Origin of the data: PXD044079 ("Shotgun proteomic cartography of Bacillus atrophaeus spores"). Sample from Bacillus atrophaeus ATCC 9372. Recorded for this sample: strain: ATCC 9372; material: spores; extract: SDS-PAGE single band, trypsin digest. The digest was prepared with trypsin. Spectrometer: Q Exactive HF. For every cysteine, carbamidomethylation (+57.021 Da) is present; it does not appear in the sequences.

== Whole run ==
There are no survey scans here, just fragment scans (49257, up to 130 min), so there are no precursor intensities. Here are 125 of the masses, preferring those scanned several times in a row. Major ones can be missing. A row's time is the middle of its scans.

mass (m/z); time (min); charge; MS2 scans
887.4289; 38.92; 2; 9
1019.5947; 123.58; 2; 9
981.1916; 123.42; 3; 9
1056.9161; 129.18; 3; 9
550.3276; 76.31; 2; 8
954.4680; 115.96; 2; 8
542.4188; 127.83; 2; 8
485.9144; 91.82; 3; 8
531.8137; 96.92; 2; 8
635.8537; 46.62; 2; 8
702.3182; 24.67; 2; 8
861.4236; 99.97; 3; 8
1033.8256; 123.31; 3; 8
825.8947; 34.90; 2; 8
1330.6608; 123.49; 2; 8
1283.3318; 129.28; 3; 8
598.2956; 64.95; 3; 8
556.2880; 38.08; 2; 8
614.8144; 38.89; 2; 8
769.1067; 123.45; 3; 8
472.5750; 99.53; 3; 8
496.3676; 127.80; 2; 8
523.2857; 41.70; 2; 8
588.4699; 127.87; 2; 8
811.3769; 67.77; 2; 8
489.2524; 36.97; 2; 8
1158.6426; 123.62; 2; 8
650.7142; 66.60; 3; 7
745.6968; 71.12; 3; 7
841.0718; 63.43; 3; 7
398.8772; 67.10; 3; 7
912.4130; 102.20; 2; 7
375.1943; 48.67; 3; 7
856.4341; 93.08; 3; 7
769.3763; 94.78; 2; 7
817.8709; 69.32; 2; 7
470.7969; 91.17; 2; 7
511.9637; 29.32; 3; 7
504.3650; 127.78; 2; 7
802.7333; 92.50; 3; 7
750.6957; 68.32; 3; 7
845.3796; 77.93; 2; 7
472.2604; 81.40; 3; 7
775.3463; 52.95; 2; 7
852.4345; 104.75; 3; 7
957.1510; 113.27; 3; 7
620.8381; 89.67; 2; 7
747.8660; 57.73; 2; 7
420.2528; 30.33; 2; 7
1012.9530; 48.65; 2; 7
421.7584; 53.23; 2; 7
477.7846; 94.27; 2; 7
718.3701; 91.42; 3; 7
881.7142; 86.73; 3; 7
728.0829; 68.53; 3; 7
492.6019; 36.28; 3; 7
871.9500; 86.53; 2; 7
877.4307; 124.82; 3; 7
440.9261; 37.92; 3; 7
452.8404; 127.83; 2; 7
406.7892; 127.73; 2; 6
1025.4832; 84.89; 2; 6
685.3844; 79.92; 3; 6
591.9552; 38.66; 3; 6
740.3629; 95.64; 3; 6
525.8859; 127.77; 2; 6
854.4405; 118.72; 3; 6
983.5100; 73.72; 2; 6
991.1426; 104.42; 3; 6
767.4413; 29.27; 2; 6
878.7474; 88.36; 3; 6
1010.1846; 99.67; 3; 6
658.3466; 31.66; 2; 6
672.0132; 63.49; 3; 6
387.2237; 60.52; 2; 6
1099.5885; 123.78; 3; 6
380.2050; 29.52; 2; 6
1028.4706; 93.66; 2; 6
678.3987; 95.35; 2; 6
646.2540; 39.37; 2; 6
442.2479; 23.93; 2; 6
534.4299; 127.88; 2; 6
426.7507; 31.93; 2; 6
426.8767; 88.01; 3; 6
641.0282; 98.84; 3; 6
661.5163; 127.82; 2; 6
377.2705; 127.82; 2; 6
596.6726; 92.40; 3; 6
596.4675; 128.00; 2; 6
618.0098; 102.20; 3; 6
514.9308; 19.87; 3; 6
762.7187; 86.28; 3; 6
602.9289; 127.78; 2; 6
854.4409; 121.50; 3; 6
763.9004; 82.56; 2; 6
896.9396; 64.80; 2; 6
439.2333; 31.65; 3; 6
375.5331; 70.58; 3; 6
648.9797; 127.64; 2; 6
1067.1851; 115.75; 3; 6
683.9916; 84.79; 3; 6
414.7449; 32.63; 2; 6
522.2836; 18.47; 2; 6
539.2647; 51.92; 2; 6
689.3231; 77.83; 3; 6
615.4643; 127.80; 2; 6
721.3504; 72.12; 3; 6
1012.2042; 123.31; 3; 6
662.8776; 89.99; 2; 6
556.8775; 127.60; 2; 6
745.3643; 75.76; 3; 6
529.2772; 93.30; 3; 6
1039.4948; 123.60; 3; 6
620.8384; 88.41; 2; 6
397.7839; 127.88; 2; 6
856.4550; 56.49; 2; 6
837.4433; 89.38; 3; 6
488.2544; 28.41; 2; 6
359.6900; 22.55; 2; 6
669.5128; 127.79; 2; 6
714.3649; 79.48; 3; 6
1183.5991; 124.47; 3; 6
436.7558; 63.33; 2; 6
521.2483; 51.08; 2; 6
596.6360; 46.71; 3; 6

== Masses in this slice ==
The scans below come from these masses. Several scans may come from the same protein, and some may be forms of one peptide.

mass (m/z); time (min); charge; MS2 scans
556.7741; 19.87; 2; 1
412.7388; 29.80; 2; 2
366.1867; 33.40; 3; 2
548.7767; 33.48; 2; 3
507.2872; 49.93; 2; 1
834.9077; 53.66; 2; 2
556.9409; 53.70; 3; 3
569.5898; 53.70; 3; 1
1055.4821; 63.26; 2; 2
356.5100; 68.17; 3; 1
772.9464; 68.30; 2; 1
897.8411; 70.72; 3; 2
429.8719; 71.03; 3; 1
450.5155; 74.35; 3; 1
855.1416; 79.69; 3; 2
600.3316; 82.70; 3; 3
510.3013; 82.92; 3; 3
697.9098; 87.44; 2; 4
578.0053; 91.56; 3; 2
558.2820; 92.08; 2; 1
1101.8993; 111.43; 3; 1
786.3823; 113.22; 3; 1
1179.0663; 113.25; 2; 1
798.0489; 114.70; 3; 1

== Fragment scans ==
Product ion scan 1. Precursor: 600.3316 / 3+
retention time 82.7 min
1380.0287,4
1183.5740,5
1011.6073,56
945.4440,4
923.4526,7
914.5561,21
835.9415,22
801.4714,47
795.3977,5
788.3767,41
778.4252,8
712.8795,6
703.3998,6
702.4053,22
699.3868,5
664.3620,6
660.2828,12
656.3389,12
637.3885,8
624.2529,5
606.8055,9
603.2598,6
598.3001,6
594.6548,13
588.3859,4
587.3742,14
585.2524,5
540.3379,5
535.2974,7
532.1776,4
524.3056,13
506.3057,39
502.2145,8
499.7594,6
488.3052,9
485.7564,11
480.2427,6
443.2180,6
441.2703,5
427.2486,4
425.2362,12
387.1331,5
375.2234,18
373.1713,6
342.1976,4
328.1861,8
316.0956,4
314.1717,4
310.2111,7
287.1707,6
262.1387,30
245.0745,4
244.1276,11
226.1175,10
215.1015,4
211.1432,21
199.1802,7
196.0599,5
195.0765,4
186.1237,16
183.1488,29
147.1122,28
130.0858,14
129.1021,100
Peak identities: [(129.1021, "y1-H2O"), (1011.6073, "y9"), (801.4714, "y7"), (788.3767, "b7"), (506.3057, "y9 2+"), (262.1387, "y2"), (183.1488, "int. PL-CO"), (147.1122, "y1"), (835.9415, "y15 2+"), (702.4053, "y6"), (914.5561, "y8"), (211.1432, "int. PL"), (375.2234, "y3"), (186.1237, "int. GK"), (587.3742, "y5"), (130.0858, "y1-NH3"), (594.6548, "precursor-NH3 3+"), (524.3056, "int. PLVDV"), (656.3389, "b12 2+"), (660.2828, "b6"), (425.2362, "int. PLVD"), (244.1276, "b2"), (226.1175, "b2-H2O"), (488.3052, "y4"), (606.8055, "b11 2+"), (778.4252, "y14 2+"), (502.2145, "b4"), (637.3885, "int. PLVDVI"), (328.1861, "int. LVD"), (310.2111, "int. PLV"), (287.1707, "int. TGK"), (443.2180, "b8 2+"), (373.1713, "b3"), (499.7594, "b9 2+"), (603.2598, "b5"), (598.3001, "b11-NH3 2+"), (712.8795, "b13 2+"), (441.2703, "int. DVIL"), (585.2524, "b5-H2O"), (245.0745, "int. DE"), (314.1717, "int. VDV"), (215.1015, "int. VD")]
Plausible peptides: {"KDEETGKPLVDVILDK": "high"}
From: 6-phosphogluconate dehydrogenase, decarboxylating (BATR1942_10240, A0ABN3ZBJ5)

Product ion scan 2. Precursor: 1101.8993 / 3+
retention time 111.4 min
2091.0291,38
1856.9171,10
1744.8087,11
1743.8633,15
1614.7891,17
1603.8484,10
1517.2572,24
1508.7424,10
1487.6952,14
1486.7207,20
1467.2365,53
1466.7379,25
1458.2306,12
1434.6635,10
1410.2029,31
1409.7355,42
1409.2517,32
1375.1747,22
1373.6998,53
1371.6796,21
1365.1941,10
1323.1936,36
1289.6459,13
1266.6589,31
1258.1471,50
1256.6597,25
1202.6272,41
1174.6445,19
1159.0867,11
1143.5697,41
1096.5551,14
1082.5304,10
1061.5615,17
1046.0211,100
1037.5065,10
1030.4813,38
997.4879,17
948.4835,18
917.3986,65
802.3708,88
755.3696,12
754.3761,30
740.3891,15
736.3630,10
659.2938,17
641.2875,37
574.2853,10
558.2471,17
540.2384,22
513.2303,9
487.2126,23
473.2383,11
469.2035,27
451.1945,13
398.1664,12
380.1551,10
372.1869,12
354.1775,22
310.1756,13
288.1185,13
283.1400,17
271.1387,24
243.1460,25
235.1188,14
Peak identities: [(1046.0211, "y18 2+"), (802.3708, "y7"), (917.3986, "y8"), (1467.2365, "y26 2+ isotope"), (1373.6998, "y24 2+"), (1258.1471, "y22-NH3 2+"), (1202.6272, "y21 2+"), (1143.5697, "y10"), (2091.0291, "y18"), (1030.4813, "y9"), (641.2875, "b8-H2O"), (1323.1936, "y23 2+"), (1409.2517, "y25 2+"), (1266.6589, "y22 2+"), (754.3761, "b9-H2O"), (469.2035, "b6-H2O"), (1466.7379, "y26 2+"), (1256.6597, "y11"), (243.1460, "a4"), (271.1387, "b4"), (1517.2572, "y27 2+"), (487.2126, "b6"), (354.1775, "b5-H2O"), (540.2384, "b7-H2O"), (1371.6796, "y12"), (1486.7207, "y13"), (997.4879, "y17 2+"), (659.2938, "b8"), (1614.7891, "y14"), (558.2471, "b7"), (1743.8633, "y15"), (235.1188, "int. PH"), (310.1756, "y2"), (288.1185, "int. ATD"), (372.1869, "b5"), (1458.2306, "y26-NH3 2+"), (473.2383, "y3"), (1159.0867, "y20 2+"), (1856.9171, "y16"), (1037.5065, "y18-NH3 2+"), (1508.7424, "y27-NH3 2+"), (1365.1941, "y24-NH3 2+"), (1082.5304, "b12-H2O"), (574.2853, "y4")]
Plausible peptides: {"AGAATDATIQSLLPHLEKDDILIDGGNTYYK": "high"}
From: 6-phosphogluconate dehydrogenase, decarboxylating (BATR1942_10240, A0ABN3ZBJ5)

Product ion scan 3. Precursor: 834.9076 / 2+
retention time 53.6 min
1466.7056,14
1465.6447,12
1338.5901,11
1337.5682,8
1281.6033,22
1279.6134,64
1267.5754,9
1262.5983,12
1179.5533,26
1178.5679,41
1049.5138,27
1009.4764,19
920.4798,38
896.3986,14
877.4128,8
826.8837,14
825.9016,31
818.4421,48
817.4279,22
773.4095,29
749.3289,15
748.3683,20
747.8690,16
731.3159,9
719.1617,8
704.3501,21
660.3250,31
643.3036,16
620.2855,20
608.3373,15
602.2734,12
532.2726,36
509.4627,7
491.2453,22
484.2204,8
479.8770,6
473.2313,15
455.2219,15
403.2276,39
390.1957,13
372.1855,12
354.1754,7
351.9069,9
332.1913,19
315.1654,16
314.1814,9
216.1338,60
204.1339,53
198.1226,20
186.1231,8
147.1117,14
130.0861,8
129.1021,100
Peak identities: [(129.1021, "y1-H2O"), (1279.6134, "y11"), (216.1338, "int. SK"), (204.1339, "y2"), (1178.5679, "y10"), (403.2276, "y4"), (920.4798, "y8"), (532.2726, "y5"), (825.9016, "precursor-H2O 2+"), (660.3250, "y6"), (773.4095, "y7"), (1049.5138, "y9"), (491.2453, "b5"), (704.3501, "y12 2+"), (198.1226, "int. SK-H2O"), (620.2855, "b6"), (748.3683, "y13 2+ isotope"), (332.1913, "y3"), (1009.4764, "b9"), (315.1654, "y3-NH3"), (747.8690, "y13 2+"), (643.3036, "y6-NH3"), (749.3289, "b7"), (473.2313, "b5-H2O"), (147.1117, "y1"), (896.3986, "b8"), (390.1957, "b4"), (602.2734, "b6-H2O"), (1262.5983, "y11-NH3"), (372.1855, "b4-H2O"), (731.3159, "b7-H2O"), (314.1814, "y3-H2O"), (186.1231, "y2-H2O"), (130.0861, "y1-NH3")]
Plausible peptides: {"SSSKTEEFLQEAQGK": "high"}
From: 6-phosphogluconate dehydrogenase, decarboxylating (BATR1942_10240, A0ABN3ZBJ5)

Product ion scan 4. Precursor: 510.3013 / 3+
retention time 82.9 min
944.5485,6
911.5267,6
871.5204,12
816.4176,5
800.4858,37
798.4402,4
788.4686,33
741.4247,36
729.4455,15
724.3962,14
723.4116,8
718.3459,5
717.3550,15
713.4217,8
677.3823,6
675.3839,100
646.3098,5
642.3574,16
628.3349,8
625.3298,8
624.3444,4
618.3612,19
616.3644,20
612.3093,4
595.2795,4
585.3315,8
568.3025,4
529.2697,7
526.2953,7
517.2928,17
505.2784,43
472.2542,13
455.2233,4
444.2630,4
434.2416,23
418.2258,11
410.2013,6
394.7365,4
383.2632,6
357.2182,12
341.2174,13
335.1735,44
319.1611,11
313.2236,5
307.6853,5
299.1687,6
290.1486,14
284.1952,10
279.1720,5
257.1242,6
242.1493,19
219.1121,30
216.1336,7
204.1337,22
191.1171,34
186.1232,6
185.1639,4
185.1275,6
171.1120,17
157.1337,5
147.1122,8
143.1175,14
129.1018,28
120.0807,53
Peak identities: [(675.3839, "y7"), (335.1735, "y3"), (505.2784, "y5"), (741.4247, "b7"), (788.4686, "y8"), (129.1018, "y1-H2O"), (434.2416, "y4"), (204.1337, "y2"), (242.1493, "int. QI"), (618.3612, "y6"), (171.1120, "int. IG"), (642.3574, "b6"), (143.1175, "int. IG-CO"), (724.3962, "b7-NH3"), (472.2542, "b4"), (341.2174, "int. GLAV"), (284.1952, "int. IGL"), (585.3315, "b5"), (147.1122, "y1"), (625.3298, "b6-NH3"), (723.4116, "b7-H2O"), (216.1336, "b2"), (185.1275, "int. LA"), (911.5267, "b9"), (186.1232, "y2-H2O"), (299.1687, "int. QIG"), (944.5485, "y10"), (383.2632, "int. IGVI"), (157.1337, "int. LA-CO"), (455.2233, "b4-NH3"), (394.7365, "y8 2+"), (624.3444, "b6-H2O"), (568.3025, "b5-NH3")]
Plausible peptides: {"SKQQIGVIGLAVMGK": "high"}
From: 6-phosphogluconate dehydrogenase, decarboxylating (BATR1942_10240, A0ABN3ZBJ5)
Probable co-eluting peptide: QAGVAANVVAEINDR, charge 3, m/z 509.60; its peaks: b3 257.1242, b7 612.3093, y5 646.3098, y6 717.3550, y7 816.4176

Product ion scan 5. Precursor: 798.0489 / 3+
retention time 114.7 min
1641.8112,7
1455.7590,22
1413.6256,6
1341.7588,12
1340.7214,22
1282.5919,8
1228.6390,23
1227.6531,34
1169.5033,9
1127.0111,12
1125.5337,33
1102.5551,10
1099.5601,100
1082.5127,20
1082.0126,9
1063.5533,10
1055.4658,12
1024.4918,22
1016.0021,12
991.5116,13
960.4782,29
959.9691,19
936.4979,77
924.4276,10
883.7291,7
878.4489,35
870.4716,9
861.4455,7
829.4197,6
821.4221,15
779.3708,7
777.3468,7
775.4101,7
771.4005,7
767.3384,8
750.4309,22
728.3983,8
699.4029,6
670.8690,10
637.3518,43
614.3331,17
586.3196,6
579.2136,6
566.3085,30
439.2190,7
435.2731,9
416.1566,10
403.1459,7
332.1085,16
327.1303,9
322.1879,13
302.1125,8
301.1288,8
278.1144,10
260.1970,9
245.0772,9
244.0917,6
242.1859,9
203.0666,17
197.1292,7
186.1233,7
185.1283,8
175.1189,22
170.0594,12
Peak identities: [(1099.5601, "y9"), (936.4979, "y8"), (637.3518, "y5"), (878.4489, "y14 2+"), (1227.6531, "y10"), (1125.5337, "y18 2+"), (566.3085, "y4"), (960.4782, "y15 2+ isotope"), (750.4309, "y6"), (1340.7214, "y11"), (175.1189, "y1"), (1455.7590, "y12"), (1024.4918, "y16 2+"), (1082.5127, "y9-NH3"), (959.9691, "y15 2+"), (203.0666, "int. SD"), (614.3331, "y10 2+"), (332.1085, "int. SDE"), (821.4221, "y13 2+"), (322.1879, "y2"), (1016.0021, "y16-NH3 2+"), (278.1144, "int. YN"), (416.1566, "int. NWD"), (670.8690, "y11 2+"), (1082.0126, "y17 2+"), (435.2731, "y3"), (242.1859, "int. LK"), (245.0772, "int. DE"), (327.1303, "b4-H2O"), (185.1283, "int. IA"), (728.3983, "y12 2+"), (302.1125, "int. WD"), (301.1288, "int. NW"), (403.1459, "int. ASDE")]
Plausible peptides: {"AASDEYNWDLKYGEIAMIFR": "high"}
From: 6-phosphogluconate dehydrogenase, decarboxylating (BATR1942_10240, A0ABN3ZBJ5)

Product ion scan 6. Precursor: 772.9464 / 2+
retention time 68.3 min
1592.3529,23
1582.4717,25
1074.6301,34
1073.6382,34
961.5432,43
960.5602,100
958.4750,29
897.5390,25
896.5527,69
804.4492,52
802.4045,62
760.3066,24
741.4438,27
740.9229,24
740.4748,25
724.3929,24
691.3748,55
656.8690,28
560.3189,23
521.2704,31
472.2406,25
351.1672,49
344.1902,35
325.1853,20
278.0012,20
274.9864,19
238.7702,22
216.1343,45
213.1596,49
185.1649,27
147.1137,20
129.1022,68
Compared with scan 4, the neutral mass is about 16.00 Da heavier. The peaks in common include that scan's b2 and y1. Moved by the same mass: scan 4's y3 to 351.1672, y5 to 521.2704, y7 to 691.3748, y8 to 804.4492, y10 to 960.5602.
Peak identities: [(960.5602, "y10"), (896.5527, "y10-CH4SO"), (129.1022, "y1-H2O"), (691.3748, "y7"), (804.4492, "y8"), (213.1596, "int. VI"), (351.1672, "y3"), (216.1343, "b2"), (344.1902, "b3"), (1073.6382, "y11"), (521.2704, "y5"), (656.8690, "y13-NH3 2+"), (185.1649, "int. VI-CO"), (472.2406, "b4"), (724.3929, "b7-NH3"), (147.1137, "y1")]
Plausible peptides: {"SKQQIGVIGLAVM(+15.99)GK": "high"}
From: 6-phosphogluconate dehydrogenase, decarboxylating (BATR1942_10240, A0ABN3ZBJ5)

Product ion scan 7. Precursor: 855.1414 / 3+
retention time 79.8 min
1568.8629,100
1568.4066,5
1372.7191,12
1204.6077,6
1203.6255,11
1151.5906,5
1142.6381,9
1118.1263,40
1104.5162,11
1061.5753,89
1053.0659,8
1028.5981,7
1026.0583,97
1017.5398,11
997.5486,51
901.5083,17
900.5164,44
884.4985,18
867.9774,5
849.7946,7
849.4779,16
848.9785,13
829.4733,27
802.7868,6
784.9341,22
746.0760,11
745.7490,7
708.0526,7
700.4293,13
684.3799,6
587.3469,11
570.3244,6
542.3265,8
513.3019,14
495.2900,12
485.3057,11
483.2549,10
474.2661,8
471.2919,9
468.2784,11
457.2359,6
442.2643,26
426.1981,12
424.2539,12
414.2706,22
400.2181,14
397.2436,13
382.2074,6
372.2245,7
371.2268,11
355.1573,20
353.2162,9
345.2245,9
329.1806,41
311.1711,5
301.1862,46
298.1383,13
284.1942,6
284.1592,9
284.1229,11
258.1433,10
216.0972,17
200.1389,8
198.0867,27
Peak identities: [(1568.8629, "y14"), (1026.0583, "y19 2+"), (1061.5753, "y20 2+"), (997.5486, "y18 2+"), (301.1862, "a4"), (900.5164, "y8"), (329.1806, "b4"), (1118.1263, "y21 2+"), (198.0867, "b3-H2O"), (829.4733, "y7"), (442.2643, "b5"), (784.9341, "y14 2+"), (414.2706, "a5"), (355.1573, "int. AGPE"), (884.4985, "y16 2+"), (216.0972, "b3"), (849.4779, "y15 2+ isotope"), (513.3019, "b6"), (700.4293, "y6"), (848.9785, "y15 2+"), (298.1383, "int. PEA"), (1372.7191, "y12"), (424.2539, "b5-H2O"), (495.2900, "b6-H2O"), (1017.5398, "y19-NH3 2+"), (587.3469, "y5"), (485.3057, "a6"), (371.2268, "int. SGLL"), (284.1229, "int. GPE"), (258.1433, "int. SGL"), (1142.6381, "y10"), (345.2245, "y3"), (542.3265, "a7"), (200.1389, "int. AK"), (474.2661, "y4"), (1053.0659, "y20-NH3 2+"), (1028.5981, "y9"), (284.1942, "int. GLL"), (570.3244, "b7"), (457.2359, "y4-NH3"), (867.9774, "b18 2+"), (311.1711, "b4-H2O")]
Plausible peptides: {"ASGLLAGPEAKPVTENKAELIEAVR": "high"}
From: 6-phosphogluconate dehydrogenase, decarboxylating (BATR1942_10240, A0ABN3ZBJ5)

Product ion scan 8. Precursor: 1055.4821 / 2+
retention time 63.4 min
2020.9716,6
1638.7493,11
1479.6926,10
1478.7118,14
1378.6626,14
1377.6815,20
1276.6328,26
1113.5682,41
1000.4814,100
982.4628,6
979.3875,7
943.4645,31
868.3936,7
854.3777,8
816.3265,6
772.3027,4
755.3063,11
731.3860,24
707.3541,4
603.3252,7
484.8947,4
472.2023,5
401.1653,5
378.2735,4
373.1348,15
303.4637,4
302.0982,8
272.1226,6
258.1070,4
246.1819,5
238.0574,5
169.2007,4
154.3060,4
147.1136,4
Peak identities: [(1000.4814, "y10"), (1113.5682, "y11"), (943.4645, "y9"), (1276.6328, "y12"), (731.3860, "y7"), (1377.6815, "y13"), (373.1348, "int. DGEA"), (1478.7118, "y14"), (1638.7493, "y15"), (302.0982, "int. DGE"), (603.3252, "y5"), (979.3875, "b9-H2O"), (982.4628, "y10-H2O"), (816.3265, "b8-H2O"), (272.1226, "b3"), (472.2023, "b5"), (246.1819, "y2"), (401.1653, "b4"), (258.1070, "int. GEA"), (147.1136, "y1")]
Plausible peptides: {"VDGEACTTYIGPDGAGHYVK": "high"}
From: 6-phosphogluconate dehydrogenase, decarboxylating (BATR1942_10240, A0ABN3ZBJ5)

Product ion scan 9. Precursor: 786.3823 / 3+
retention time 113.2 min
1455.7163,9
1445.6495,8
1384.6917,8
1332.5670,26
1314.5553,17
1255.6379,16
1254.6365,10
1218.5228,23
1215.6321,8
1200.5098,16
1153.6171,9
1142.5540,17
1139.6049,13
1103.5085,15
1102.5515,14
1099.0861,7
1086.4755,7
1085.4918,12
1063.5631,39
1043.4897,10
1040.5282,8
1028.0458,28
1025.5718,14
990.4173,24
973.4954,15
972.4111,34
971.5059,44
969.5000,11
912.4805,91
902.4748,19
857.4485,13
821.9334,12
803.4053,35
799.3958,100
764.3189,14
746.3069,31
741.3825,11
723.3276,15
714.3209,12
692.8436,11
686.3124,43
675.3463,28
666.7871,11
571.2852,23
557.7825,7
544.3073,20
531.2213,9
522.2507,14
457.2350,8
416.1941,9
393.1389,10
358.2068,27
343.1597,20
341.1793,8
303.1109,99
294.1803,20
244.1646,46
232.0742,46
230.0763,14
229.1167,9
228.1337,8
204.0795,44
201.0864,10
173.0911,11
Peak identities: [(799.3958, "y6"), (912.4805, "y7"), (686.3124, "y5"), (972.4111, "b8-H2O"), (746.3069, "b6-H2O"), (1332.5670, "b11"), (990.4173, "b8"), (1218.5228, "b10"), (571.2852, "y4"), (343.1597, "int. LDN"), (294.1803, "y2"), (1314.5553, "b11-H2O"), (1200.5098, "b10-H2O"), (723.3276, "b12 2+"), (764.3189, "b6"), (230.0763, "int. DN"), (1025.5718, "y8"), (1139.6049, "y9"), (1085.4918, "b9-H2O"), (714.3209, "b12-H2O 2+"), (666.7871, "b11 2+"), (173.0911, "a2"), (1254.6365, "y10"), (201.0864, "b2"), (393.1389, "int. DNY"), (229.1167, "int. LD"), (1445.6495, "b12"), (228.1337, "int. NL"), (1086.4755, "b9-NH3")]
Plausible peptides: {"EAYDREPELDNLLLDNYFK": "high"}
From: 6-phosphogluconate dehydrogenase, decarboxylating (BATR1942_10240, A0ABN3ZBJ5)
Probable co-eluting peptide: CAAIDLAGRDVLEAVQMSVNPK, charge 3, m/z 786.41; its peaks: b2 232.0742, y2 244.1646, b3 303.1109, y3 358.2068, b4 416.1941, b5 531.2213, y5 544.3073, y6 675.3463, y7 803.4053, y8 902.4748, b10 1043.4897, y10 1102.5515, b11 1142.5540, y11 1215.6321, b12 1255.6379, b13 1384.6917, b14 1455.7163

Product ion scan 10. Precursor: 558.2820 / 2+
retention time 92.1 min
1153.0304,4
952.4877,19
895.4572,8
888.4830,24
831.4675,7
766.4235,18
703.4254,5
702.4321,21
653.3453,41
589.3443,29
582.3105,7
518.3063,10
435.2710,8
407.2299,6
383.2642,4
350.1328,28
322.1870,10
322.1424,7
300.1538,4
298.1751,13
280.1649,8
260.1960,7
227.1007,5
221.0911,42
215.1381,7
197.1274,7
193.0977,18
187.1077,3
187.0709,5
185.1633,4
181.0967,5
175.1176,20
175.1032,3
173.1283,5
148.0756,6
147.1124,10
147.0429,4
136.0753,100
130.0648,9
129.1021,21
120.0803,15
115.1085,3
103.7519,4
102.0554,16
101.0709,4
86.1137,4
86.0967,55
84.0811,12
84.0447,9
Relative to scan 5, this peptide measures about 1276.58 Da lighter. The peaks in common include scan 5's y1, y2 and y3.
Peak identities: [(136.0753, "immonium Y"), (86.0967, "immonium L/I"), (221.0911, "b2"), (653.3453, "y5"), (589.3443, "y5-CH4SO"), (350.1328, "b3"), (175.1176, "y1"), (952.4877, "y8"), (193.0977, "a2"), (766.4235, "y6"), (102.0554, "immonium E"), (120.0803, "immonium F"), (518.3063, "y4-CH4SO"), (322.1870, "y2"), (84.0447, "immonium E-H2O"), (435.2710, "y3"), (895.4572, "y7"), (322.1424, "a3"), (582.3105, "y4"), (831.4675, "y7-CH4SO"), (187.0709, "int. GE"), (300.1538, "int. GEI")]
Plausible peptides: {"YGEIAM(+15.99)IFR": "high"}
From: 6-phosphogluconate dehydrogenase, decarboxylating (BATR1942_10240, A0ABN3ZBJ5)

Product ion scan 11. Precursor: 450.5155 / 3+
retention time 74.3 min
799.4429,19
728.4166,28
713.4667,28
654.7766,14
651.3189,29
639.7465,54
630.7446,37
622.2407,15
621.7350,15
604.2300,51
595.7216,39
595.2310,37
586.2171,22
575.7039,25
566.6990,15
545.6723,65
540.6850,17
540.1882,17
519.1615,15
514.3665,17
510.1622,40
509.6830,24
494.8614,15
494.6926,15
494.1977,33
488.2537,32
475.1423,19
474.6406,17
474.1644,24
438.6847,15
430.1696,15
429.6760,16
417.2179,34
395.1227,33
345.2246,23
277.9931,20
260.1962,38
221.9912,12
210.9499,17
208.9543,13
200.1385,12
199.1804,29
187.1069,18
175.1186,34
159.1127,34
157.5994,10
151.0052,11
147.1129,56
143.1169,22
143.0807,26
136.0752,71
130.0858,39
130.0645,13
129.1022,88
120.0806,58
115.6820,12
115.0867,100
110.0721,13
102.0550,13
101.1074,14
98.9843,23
Peak identities: [(115.0867, "a2"), (129.1022, "y1-H2O"), (136.0752, "immonium Y"), (147.1129, "y1"), (639.7465, "y10 2+"), (604.2300, "y9 2+"), (130.0858, "y1-NH3"), (595.7216, "y9-NH3 2+"), (260.1962, "y2"), (630.7446, "y10-H2O 2+"), (595.2310, "y9-H2O 2+"), (494.1977, "y7-H2O 2+"), (143.0807, "b2"), (429.6760, "y6-H2O 2+"), (438.6847, "y6 2+"), (494.6926, "y7-NH3 2+"), (430.1696, "y6-NH3 2+"), (101.1074, "immonium K"), (102.0550, "immonium E")]
Plausible peptides: {"AASDEYNWDLK plus a calcium ion in place of two protons (+37.947 Da), site not determined": "fairly high"}
From: 6-phosphogluconate dehydrogenase, decarboxylating (BATR1942_10240, A0ABN3ZBJ5)

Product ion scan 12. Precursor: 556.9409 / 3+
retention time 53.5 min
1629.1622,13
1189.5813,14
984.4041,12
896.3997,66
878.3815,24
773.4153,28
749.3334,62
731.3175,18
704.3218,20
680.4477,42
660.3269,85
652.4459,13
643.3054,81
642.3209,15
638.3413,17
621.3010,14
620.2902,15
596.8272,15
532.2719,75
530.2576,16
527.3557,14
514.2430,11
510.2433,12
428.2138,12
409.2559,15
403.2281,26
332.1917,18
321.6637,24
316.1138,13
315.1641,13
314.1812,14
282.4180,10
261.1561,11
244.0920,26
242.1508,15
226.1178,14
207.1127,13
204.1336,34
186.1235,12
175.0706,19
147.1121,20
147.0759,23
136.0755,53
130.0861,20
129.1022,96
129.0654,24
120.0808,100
The same neutral mass as scan 3, at another charge and at about the same time. Shared peaks include scan 3's b8, y1, y2, y3, y4, y5, y6 and y7.
Peak identities: [(120.0808, "immonium F"), (129.1022, "y1-H2O"), (660.3269, "y6"), (643.3054, "y6-NH3"), (532.2719, "y5"), (896.3997, "b8"), (749.3334, "b7"), (204.1336, "y2"), (773.4153, "y7"), (244.0920, "b3-H2O"), (403.2281, "y4"), (878.3815, "b8-H2O"), (321.6637, "y6-H2O 2+"), (147.0759, "a2"), (147.1121, "y1"), (130.0861, "y1-NH3"), (175.0706, "b2"), (731.3175, "b7-H2O"), (332.1917, "y3"), (620.2902, "b6"), (642.3209, "y6-H2O"), (242.1508, "int. LQ"), (314.1812, "y3-H2O"), (315.1641, "y3-NH3"), (186.1235, "y2-H2O")]
Plausible peptides: {"SSSKTEEFLQEAQGK": "high"}
From: 6-phosphogluconate dehydrogenase, decarboxylating (BATR1942_10240, A0ABN3ZBJ5)

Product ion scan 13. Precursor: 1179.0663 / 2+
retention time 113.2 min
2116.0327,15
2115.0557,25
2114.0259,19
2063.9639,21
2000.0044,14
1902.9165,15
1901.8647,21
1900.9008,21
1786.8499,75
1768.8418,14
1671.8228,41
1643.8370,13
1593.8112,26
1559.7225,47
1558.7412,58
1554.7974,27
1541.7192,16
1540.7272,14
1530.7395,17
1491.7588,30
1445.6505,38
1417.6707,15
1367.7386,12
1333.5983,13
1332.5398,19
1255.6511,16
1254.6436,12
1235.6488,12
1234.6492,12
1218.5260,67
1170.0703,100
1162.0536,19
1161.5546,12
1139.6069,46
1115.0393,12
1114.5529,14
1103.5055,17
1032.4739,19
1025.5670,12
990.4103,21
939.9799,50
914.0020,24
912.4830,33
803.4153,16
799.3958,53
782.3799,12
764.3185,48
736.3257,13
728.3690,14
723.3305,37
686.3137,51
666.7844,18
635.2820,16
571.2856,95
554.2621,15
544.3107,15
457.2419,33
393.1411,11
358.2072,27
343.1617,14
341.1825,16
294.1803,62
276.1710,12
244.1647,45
The same neutral mass as scan 9, in a different charge state and at about the same time. Shared peaks include that scan's y2, y4, y5, y6, y7, y8, y9 and y10.
Peak identities: [(1170.0703, "precursor-H2O 2+"), (571.2856, "y4"), (1786.8499, "b15"), (1218.5260, "b10"), (294.1803, "y2"), (1558.7412, "b13"), (799.3958, "y6"), (686.3137, "y5"), (939.9799, "y15 2+"), (764.3185, "b6"), (1139.6069, "y9"), (1671.8228, "b14"), (1445.6505, "b12"), (723.3305, "b12 2+"), (457.2419, "y3"), (912.4830, "y7"), (1593.8112, "y13"), (990.4103, "b8"), (1900.9008, "b16"), (2063.9639, "b17"), (1032.4739, "b17 2+"), (666.7844, "b11 2+"), (1103.5055, "b9"), (1530.7395, "a13"), (1255.6511, "y10 isotope"), (1541.7192, "b13-NH3"), (635.2820, "b5"), (554.2621, "y4-NH3"), (1114.5529, "y18 2+"), (1768.8418, "b15-H2O"), (343.1617, "int. LDN"), (1540.7272, "b13-H2O"), (736.3257, "a6"), (1367.7386, "y11"), (1254.6436, "y10"), (1025.5670, "y8"), (276.1710, "y2-H2O"), (782.3799, "y6-NH3"), (393.1411, "int. DNY")]
Plausible peptides: {"EAYDREPELDNLLLDNYFK": "high"}
From: 6-phosphogluconate dehydrogenase, decarboxylating (BATR1942_10240, A0ABN3ZBJ5)

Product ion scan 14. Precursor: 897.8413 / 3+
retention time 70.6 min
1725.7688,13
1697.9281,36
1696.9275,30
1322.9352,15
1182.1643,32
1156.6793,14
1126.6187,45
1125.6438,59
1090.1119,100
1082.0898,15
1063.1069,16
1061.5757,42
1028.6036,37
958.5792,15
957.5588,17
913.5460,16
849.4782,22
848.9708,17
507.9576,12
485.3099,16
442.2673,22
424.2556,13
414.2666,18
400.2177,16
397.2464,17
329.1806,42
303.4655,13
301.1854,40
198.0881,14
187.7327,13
Compared with scan 7, the neutral mass is about 128.10 Da heavier. Shared peaks include scan 7's b4 and b5. Shifted by that mass, divided by the ion's charge: scan 7's y7 to 957.5588 (y8 here), y8 to 1028.6036 (y9 here), y14 to 1696.9275 (y15 here), y14 2+ to 848.9708 (y15 2+ here), y19 2+ to 1090.1119 (y20 2+ here).
Peak identities: [(1090.1119, "y20 2+"), (1125.6438, "y21 2+"), (329.1806, "b4"), (301.1854, "a4"), (1028.6036, "y9"), (1697.9281, "y15 isotope"), (1182.1643, "y22 2+"), (1696.9275, "y15"), (442.2673, "b5"), (849.4782, "y15 2+ isotope"), (414.2666, "a5"), (957.5588, "y8"), (848.9708, "y15 2+"), (198.0881, "b3-H2O"), (424.2556, "b5-H2O")]
Plausible peptides: {"ASGLLAGPEAKPVTENKAELIEAVRK": "low"}
From: 6-phosphogluconate dehydrogenase, decarboxylating (BATR1942_10240, A0ABN3ZBJ5), if the peptide is right

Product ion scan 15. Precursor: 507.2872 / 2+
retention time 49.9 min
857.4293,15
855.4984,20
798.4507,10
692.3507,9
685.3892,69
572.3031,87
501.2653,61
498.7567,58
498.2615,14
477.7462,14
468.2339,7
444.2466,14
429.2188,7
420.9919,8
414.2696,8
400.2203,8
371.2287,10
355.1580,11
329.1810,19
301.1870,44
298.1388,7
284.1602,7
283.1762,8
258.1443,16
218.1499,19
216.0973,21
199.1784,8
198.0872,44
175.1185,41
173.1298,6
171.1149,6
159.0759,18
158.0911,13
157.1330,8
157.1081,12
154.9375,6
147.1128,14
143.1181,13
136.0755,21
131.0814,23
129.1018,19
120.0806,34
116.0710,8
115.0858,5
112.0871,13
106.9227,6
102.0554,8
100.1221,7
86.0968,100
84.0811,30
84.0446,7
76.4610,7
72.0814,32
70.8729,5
Peak identities: [(86.0968, "immonium L/I"), (572.3031, "y6"), (685.3892, "y7"), (501.2653, "y5"), (301.1870, "a4"), (198.0872, "b3-H2O"), (84.0811, "immonium K-NH3"), (131.0814, "a2"), (216.0973, "b3"), (855.4984, "y9"), (329.1810, "b4"), (218.1499, "y2"), (129.1018, "y1-H2O"), (159.0759, "b2"), (258.1443, "int. SGL"), (147.1128, "y1"), (444.2466, "y4"), (355.1580, "int. AGPE"), (371.2287, "int. SGLL"), (102.0554, "immonium E"), (84.0446, "immonium E-H2O"), (298.1388, "int. PEA")]
Plausible peptides: {"ASGLLAGPEAK": "high"}
From: 6-phosphogluconate dehydrogenase, decarboxylating (BATR1942_10240, A0ABN3ZBJ5)

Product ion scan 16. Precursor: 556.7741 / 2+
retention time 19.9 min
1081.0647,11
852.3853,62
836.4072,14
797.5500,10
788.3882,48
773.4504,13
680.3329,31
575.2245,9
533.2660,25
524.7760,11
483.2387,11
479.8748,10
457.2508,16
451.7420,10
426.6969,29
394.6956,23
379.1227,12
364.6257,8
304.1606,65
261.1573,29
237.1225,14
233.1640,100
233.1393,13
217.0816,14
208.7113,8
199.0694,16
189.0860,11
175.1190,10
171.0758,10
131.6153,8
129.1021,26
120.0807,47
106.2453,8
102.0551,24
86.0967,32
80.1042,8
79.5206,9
Peak identities: [(233.1640, "a2"), (304.1606, "y2"), (852.3853, "y7"), (788.3882, "y7-CH4SO"), (120.0807, "immonium F"), (86.0967, "immonium L/I"), (261.1573, "b2"), (426.6969, "y7 2+"), (102.0551, "immonium E"), (394.6956, "y7-CH4SO 2+"), (524.7760, "precursor-CH4SO 2+"), (483.2387, "y8 2+"), (175.1190, "y1")]
Plausible peptides: {"FISAM(+15.99)KDER": "high"}
From: 6-phosphogluconate dehydrogenase, decarboxylating (BATR1942_10240, A0ABN3ZBJ5)

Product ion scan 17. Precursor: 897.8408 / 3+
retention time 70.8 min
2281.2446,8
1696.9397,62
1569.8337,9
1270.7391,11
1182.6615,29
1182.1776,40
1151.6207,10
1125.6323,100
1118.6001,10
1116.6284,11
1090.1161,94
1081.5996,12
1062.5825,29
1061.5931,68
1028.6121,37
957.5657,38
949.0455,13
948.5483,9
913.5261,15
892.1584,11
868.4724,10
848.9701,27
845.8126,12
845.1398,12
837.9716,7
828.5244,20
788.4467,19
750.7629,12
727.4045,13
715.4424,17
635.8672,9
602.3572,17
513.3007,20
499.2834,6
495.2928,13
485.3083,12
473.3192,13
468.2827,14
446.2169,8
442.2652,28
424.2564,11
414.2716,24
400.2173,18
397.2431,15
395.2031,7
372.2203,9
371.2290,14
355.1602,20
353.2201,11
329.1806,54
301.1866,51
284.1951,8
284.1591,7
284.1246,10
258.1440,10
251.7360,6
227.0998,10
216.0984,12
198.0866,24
Relative to scan 7, this peptide measures about 128.10 Da heavier. The peaks in common include scan 7's b3, b4, b5 and b6. Shifted by that mass: scan 7's y3 to 473.3192 (y4 here), y4 to 602.3572 (y5 here), y5 to 715.4424 (y6 here), y6 to 828.5244 (y7 here), y7 to 957.5657 (y8 here).
Peak identities: [(1125.6323, "y21 2+"), (1090.1161, "y20 2+"), (1061.5931, "y19 2+"), (1696.9397, "y15"), (329.1806, "b4"), (301.1866, "a4"), (1182.1776, "y22 2+"), (957.5657, "y8"), (1028.6121, "y9"), (442.2652, "b5"), (848.9701, "y15 2+"), (414.2716, "a5"), (198.0866, "b3-H2O"), (828.5244, "y7"), (355.1602, "int. AGPE"), (513.3007, "b6"), (602.3572, "y5"), (715.4424, "y6"), (371.2290, "int. SGLL"), (949.0455, "y17 2+ isotope"), (473.3192, "y4"), (495.2928, "b6-H2O"), (216.0984, "b3"), (485.3083, "a6"), (1081.5996, "y20-NH3 2+"), (424.2564, "b5-H2O"), (1116.6284, "y21-H2O 2+"), (892.1584, "precursor-NH3 3+"), (1270.7391, "y11"), (284.1246, "int. GPE"), (258.1440, "int. SGL"), (227.0998, "int. PE"), (635.8672, "y11 2+"), (948.5483, "y17 2+"), (284.1951, "int. GLL")]
Plausible peptides: {"ASGLLAGPEAKPVTENKAELIEAVRK": "high"}
From: 6-phosphogluconate dehydrogenase, decarboxylating (BATR1942_10240, A0ABN3ZBJ5)

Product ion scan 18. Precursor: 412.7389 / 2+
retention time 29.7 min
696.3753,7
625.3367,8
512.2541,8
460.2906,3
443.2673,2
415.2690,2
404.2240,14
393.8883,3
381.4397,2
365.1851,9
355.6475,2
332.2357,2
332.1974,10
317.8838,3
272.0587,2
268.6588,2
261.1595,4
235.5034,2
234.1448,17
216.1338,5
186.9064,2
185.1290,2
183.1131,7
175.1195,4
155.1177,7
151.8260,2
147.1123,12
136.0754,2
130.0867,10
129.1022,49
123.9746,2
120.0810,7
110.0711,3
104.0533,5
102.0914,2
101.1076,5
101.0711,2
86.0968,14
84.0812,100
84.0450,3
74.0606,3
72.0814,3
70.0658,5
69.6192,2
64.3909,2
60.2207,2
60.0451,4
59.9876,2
Peak identities: [(84.0812, "immonium K-NH3"), (129.1022, "y1-H2O"), (234.1448, "y2"), (86.0968, "immonium L/I"), (404.2240, "precursor-NH3 2+"), (147.1123, "y1"), (332.1974, "int. ALF"), (130.0867, "y1-NH3"), (365.1851, "y3"), (625.3367, "y5"), (512.2541, "y4"), (183.1131, "b2-NH3"), (696.3753, "y6"), (120.0810, "immonium F"), (104.0533, "immonium M"), (101.1076, "a1"), (216.1338, "y2-H2O"), (60.0451, "immonium S"), (460.2906, "b4"), (443.2673, "b4-NH3")]
Plausible peptides: {"KALFMSK": "high"}
From: 6-phosphogluconate dehydrogenase, decarboxylating (BATR1942_10240, A0ABN3ZBJ5)

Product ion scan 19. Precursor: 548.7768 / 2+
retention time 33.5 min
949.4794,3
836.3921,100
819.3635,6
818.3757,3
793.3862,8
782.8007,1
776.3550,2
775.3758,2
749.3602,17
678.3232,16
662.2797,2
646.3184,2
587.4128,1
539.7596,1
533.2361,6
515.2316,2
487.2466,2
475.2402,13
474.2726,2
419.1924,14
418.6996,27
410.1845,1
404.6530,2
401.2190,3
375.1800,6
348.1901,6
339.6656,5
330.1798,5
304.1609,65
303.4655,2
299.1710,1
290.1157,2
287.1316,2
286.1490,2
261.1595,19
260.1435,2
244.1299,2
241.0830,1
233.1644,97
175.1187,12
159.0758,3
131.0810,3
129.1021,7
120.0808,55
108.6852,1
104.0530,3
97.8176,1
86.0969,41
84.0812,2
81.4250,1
Compared with scan 16, this peptide measures about 15.99 Da lighter. The peaks in common include scan 16's b2, y1 and y2. Shifted by that mass, divided by the ion's charge: scan 16's y7 to 836.3921, y7 2+ to 418.6996, y8 2+ to 475.2402.
Peak identities: [(836.3921, "y7"), (233.1644, "a2"), (304.1609, "y2"), (120.0808, "immonium F"), (86.0969, "immonium L/I"), (418.6996, "y7 2+"), (261.1595, "b2"), (749.3602, "y6"), (678.3232, "y5"), (419.1924, "y3"), (475.2402, "y8 2+"), (175.1187, "y1"), (793.3862, "b7"), (348.1901, "b3"), (819.3635, "y7-NH3"), (375.1800, "y6 2+"), (330.1798, "b3-H2O"), (339.6656, "y5 2+"), (949.4794, "y8"), (159.0758, "int. SA"), (131.0810, "int. SA-CO"), (818.3757, "y7-H2O"), (104.0530, "immonium M"), (401.2190, "b4-H2O"), (260.1435, "int. MK"), (775.3758, "b7-H2O"), (244.1299, "int. KD"), (290.1157, "int. SAM"), (286.1490, "y2-H2O"), (287.1316, "y2-NH3"), (84.0812, "immonium K-NH3"), (410.1845, "y7-NH3 2+")]
Plausible peptides: {"FISAMKDER": "high"}
From: 6-phosphogluconate dehydrogenase, decarboxylating (BATR1942_10240, A0ABN3ZBJ5)

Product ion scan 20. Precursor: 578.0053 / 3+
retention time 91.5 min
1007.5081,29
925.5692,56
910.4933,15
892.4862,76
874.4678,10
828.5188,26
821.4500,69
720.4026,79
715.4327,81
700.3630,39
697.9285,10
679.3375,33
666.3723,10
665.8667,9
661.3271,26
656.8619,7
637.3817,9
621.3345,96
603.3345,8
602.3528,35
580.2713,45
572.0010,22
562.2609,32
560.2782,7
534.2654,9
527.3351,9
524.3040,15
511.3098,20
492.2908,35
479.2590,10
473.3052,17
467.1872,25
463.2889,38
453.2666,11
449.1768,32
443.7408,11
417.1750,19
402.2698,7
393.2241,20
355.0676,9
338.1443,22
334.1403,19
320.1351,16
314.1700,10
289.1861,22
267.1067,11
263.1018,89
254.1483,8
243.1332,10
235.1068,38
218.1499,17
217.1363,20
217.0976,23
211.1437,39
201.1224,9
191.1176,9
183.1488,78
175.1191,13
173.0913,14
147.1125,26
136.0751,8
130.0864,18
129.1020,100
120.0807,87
Peak identities: [(129.1020, "y1-H2O"), (715.4327, "y7"), (925.5692, "y9"), (580.2713, "b5"), (463.2889, "y9 2+"), (602.3528, "y6"), (679.3375, "b6"), (449.1768, "b4-H2O"), (562.2609, "b5-H2O"), (661.3271, "b6-H2O"), (828.5188, "y8"), (147.1125, "y1"), (467.1872, "b4"), (289.1861, "y3"), (338.1443, "b3"), (572.0010, "precursor-H2O 3+"), (511.3098, "y14 3+"), (130.0864, "y1-NH3"), (473.3052, "y5"), (218.1499, "y2"), (320.1351, "b3-H2O"), (524.3040, "int. PILEA"), (173.0913, "a2"), (443.7408, "b8-H2O 2+"), (453.2666, "int. PILE"), (314.1700, "int. LEA"), (697.9285, "y13 2+"), (666.3723, "b12 2+ isotope"), (479.2590, "int. HELV"), (527.3351, "y10 2+"), (201.1224, "y2-NH3"), (665.8667, "b12 2+"), (656.8619, "b12-H2O 2+"), (402.2698, "y4")]
Plausible peptides: {"EAHELVKPILEAIAAK": "high"}
From: 6-phosphogluconate dehydrogenase, decarboxylating (BATR1942_10240, A0ABN3ZBJ5)
Probable co-eluting peptide: FDATVEVAFR, charge 2, m/z 577.80; its peaks: y1 175.1191, b2 263.1018, b3 334.1403, y3 393.2241, y4 492.2908, y5 621.3345, y6 720.4026, y7 821.4500, y8 892.4862, y9 1007.5081

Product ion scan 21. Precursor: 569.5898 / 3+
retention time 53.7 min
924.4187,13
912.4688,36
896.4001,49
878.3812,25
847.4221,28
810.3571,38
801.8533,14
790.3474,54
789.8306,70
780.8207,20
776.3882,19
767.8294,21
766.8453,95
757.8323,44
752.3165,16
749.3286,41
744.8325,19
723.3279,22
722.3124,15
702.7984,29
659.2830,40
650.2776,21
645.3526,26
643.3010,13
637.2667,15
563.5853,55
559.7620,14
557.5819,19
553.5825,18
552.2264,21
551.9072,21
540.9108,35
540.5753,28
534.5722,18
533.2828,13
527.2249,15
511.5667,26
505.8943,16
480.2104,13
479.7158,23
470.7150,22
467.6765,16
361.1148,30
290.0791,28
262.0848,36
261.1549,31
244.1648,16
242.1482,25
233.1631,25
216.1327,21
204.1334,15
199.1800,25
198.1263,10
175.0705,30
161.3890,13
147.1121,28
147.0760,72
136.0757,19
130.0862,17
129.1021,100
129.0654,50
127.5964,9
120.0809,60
Against scan 12, the neutral mass is about 37.95 Da heavier. The peaks in common include scan 12's b2, b7, b8, y1 and y2.
Peak identities: [(129.1021, "y1-H2O"), (766.8453, "y13 2+"), (147.0760, "a2"), (120.0809, "immonium F"), (563.5853, "precursor-H2O 3+"), (896.4001, "b8"), (757.8323, "y13-H2O 2+"), (749.3286, "b7"), (659.2830, "y11 2+"), (810.3571, "y14 2+"), (540.9108, "y14 3+ isotope"), (175.0705, "b2"), (540.5753, "y14 3+"), (147.1121, "y1"), (511.5667, "y13 3+"), (242.1482, "int. LQ"), (878.3812, "b8-H2O"), (479.7158, "y8 2+"), (470.7150, "y8-H2O 2+"), (723.3279, "y12 2+"), (650.2776, "y11-H2O 2+"), (216.1327, "int. SK"), (780.8207, "b14 2+"), (130.0862, "y1-NH3"), (752.3165, "b13 2+"), (204.1334, "y2"), (801.8533, "y14-NH3 2+")]
Plausible peptides: {"SSSKTEEFLQEAQGK with a calcium ion in place of two protons (+37.947 Da); the site is not settled": "fairly high"}
From: 6-phosphogluconate dehydrogenase, decarboxylating (BATR1942_10240, A0ABN3ZBJ5)

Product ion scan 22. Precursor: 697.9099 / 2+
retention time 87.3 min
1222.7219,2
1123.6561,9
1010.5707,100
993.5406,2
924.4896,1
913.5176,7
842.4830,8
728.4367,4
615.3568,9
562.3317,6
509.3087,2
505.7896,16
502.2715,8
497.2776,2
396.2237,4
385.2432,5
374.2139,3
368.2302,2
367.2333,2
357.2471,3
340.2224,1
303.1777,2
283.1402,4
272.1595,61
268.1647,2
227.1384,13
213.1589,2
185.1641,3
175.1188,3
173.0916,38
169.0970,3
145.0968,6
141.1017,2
Peak identities: [(1010.5707, "y9"), (272.1595, "b3"), (173.0916, "b2"), (505.7896, "y9 2+"), (1123.6561, "y10"), (615.3568, "y5"), (842.4830, "y7"), (502.2715, "y4"), (913.5176, "y8"), (145.0968, "a2"), (562.3317, "y10 2+"), (385.2432, "b4"), (728.4367, "y6"), (396.2237, "int. LPAN"), (283.1402, "int. PAN"), (374.2139, "y3"), (169.0970, "int. PA"), (185.1641, "int. VL-CO"), (357.2471, "a4"), (175.1188, "y1"), (993.5406, "y9-NH3"), (213.1589, "int. VL"), (497.2776, "y9-NH3 2+"), (141.1017, "int. PA-CO"), (1222.7219, "y11"), (303.1777, "y2"), (367.2333, "b4-H2O"), (509.3087, "int. PANLI")]
Plausible peptides: {"TAVLPANLIQAQR": "high"}
From: 6-phosphogluconate dehydrogenase, decarboxylating (BATR1942_10240, A0ABN3ZBJ5)

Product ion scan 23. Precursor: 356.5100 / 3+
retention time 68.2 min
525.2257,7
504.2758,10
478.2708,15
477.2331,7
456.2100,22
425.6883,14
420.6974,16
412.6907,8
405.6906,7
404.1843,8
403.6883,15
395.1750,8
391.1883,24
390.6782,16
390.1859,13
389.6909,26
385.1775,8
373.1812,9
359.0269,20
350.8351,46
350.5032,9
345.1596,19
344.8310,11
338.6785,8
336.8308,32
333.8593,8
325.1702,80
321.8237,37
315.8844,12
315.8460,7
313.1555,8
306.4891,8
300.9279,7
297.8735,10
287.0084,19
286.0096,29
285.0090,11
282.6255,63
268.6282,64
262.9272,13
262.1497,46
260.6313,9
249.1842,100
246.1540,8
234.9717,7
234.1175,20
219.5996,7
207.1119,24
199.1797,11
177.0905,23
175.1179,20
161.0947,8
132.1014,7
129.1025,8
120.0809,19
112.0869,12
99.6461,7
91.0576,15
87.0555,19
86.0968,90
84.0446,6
Peak identities: none
Plausible peptides: unidentified

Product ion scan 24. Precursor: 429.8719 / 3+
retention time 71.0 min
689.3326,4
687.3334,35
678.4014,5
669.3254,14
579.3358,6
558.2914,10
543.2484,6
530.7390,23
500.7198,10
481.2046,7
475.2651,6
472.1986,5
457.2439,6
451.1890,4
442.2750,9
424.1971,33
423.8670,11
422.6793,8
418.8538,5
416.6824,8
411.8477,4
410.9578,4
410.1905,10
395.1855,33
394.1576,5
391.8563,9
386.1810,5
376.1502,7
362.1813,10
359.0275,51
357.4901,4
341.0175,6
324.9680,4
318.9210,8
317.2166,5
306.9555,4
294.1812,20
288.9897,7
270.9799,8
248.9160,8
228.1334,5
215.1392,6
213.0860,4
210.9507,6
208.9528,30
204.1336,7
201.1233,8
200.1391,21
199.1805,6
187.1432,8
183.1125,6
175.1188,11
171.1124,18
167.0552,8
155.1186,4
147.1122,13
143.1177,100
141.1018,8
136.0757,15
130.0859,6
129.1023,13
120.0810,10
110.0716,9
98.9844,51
Peak identities: none
Plausible peptides: unidentified

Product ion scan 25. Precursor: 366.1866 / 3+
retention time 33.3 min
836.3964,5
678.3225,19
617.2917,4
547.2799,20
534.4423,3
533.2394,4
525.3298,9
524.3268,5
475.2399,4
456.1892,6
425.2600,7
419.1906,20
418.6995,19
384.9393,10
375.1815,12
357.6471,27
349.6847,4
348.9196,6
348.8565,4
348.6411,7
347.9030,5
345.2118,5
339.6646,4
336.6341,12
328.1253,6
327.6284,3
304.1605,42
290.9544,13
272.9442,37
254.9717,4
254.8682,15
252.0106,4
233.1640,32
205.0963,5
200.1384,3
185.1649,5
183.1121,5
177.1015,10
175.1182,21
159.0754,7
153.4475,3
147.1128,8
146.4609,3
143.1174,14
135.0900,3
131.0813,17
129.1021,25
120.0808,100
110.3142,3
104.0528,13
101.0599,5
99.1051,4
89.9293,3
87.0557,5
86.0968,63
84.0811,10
Same neutral mass as scan 19, in a different charge state and at about the same time. Recurring here: scan 19's y2, y3, y5, y5 2+, y6 2+, y7, y7 2+ and y8 2+.
Peak identities: [(120.0808, "immonium F"), (86.0968, "immonium L/I"), (304.1605, "y2"), (233.1640, "a2"), (175.1182, "y1"), (419.1906, "y3"), (547.2799, "y4"), (678.3225, "y5"), (418.6995, "y7 2+"), (131.0813, "int. SA-CO"), (104.0528, "immonium M"), (375.1815, "y6 2+"), (84.0811, "immonium K-NH3"), (159.0754, "int. SA"), (836.3964, "y7"), (475.2399, "y8 2+"), (339.6646, "y5 2+")]
Plausible peptides: {"FISAMKDER": "high"}
From: 6-phosphogluconate dehydrogenase, decarboxylating (BATR1942_10240, A0ABN3ZBJ5)

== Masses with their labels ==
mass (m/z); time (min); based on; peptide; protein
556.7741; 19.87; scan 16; FISAM(+15.99)KDER; 6-phosphogluconate dehydrogenase, decarboxylating (A0ABN3ZBJ5)
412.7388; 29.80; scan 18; KALFMSK; 6-phosphogluconate dehydrogenase, decarboxylating (A0ABN3ZBJ5)
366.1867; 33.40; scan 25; FISAMKDER; 6-phosphogluconate dehydrogenase, decarboxylating (A0ABN3ZBJ5)
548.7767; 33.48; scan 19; FISAMKDER; 6-phosphogluconate dehydrogenase, decarboxylating (A0ABN3ZBJ5)
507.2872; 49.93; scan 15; ASGLLAGPEAK; 6-phosphogluconate dehydrogenase, decarboxylating (A0ABN3ZBJ5)
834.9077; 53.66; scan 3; SSSKTEEFLQEAQGK; 6-phosphogluconate dehydrogenase, decarboxylating (A0ABN3ZBJ5)
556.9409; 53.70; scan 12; SSSKTEEFLQEAQGK; 6-phosphogluconate dehydrogenase, decarboxylating (A0ABN3ZBJ5)
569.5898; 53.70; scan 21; SSSKTEEFLQEAQGK with a calcium ion in place of two protons (+37.947 Da) (unlocalised); 6-phosphogluconate dehydrogenase, decarboxylating (A0ABN3ZBJ5)
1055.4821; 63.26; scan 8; VDGEACTTYIGPDGAGHYVK; 6-phosphogluconate dehydrogenase, decarboxylating (A0ABN3ZBJ5)
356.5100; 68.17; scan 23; unassigned; -
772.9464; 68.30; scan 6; SKQQIGVIGLAVM(+15.99)GK; 6-phosphogluconate dehydrogenase, decarboxylating (A0ABN3ZBJ5)
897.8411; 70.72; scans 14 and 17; ASGLLAGPEAKPVTENKAELIEAVRK; 6-phosphogluconate dehydrogenase, decarboxylating (A0ABN3ZBJ5)
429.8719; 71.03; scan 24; unassigned; -
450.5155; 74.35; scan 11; AASDEYNWDLK with a calcium ion in place of two protons (+37.947 Da); the site is not settled; 6-phosphogluconate dehydrogenase, decarboxylating (A0ABN3ZBJ5)
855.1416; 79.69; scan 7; ASGLLAGPEAKPVTENKAELIEAVR; 6-phosphogluconate dehydrogenase, decarboxylating (A0ABN3ZBJ5)
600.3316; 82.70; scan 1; KDEETGKPLVDVILDK; 6-phosphogluconate dehydrogenase, decarboxylating (A0ABN3ZBJ5)
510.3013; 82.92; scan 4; SKQQIGVIGLAVMGK; 6-phosphogluconate dehydrogenase, decarboxylating (A0ABN3ZBJ5)
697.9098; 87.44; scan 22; TAVLPANLIQAQR; 6-phosphogluconate dehydrogenase, decarboxylating (A0ABN3ZBJ5)
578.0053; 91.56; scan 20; EAHELVKPILEAIAAK; 6-phosphogluconate dehydrogenase, decarboxylating (A0ABN3ZBJ5)
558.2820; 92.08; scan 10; YGEIAM(+15.99)IFR; 6-phosphogluconate dehydrogenase, decarboxylating (A0ABN3ZBJ5)
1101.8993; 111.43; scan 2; AGAATDATIQSLLPHLEKDDILIDGGNTYYK; 6-phosphogluconate dehydrogenase, decarboxylating (A0ABN3ZBJ5)
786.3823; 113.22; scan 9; EAYDREPELDNLLLDNYFK; 6-phosphogluconate dehydrogenase, decarboxylating (A0ABN3ZBJ5)
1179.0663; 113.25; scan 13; EAYDREPELDNLLLDNYFK; 6-phosphogluconate dehydrogenase, decarboxylating (A0ABN3ZBJ5)
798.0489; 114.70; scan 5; AASDEYNWDLKYGEIAMIFR; 6-phosphogluconate dehydrogenase, decarboxylating (A0ABN3ZBJ5)

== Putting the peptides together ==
- Scans 1, 2, 3, 4, 5, 6, 7, 8, 9, 10, 11, 12, 13, 15, 16, 17, 18, 19, 20, 21, 22 and 25: 16 peptides of 6-phosphogluconate dehydrogenase, decarboxylating (BATR1942_10240, A0ABN3ZBJ5). These scans cover residues 2-16, 35-49, 76-106, 147-182, 241-256, 288-296, 299-330, 343-362, 377-395 and 434-446 of its 469 residues. Scan 14 may belong here too.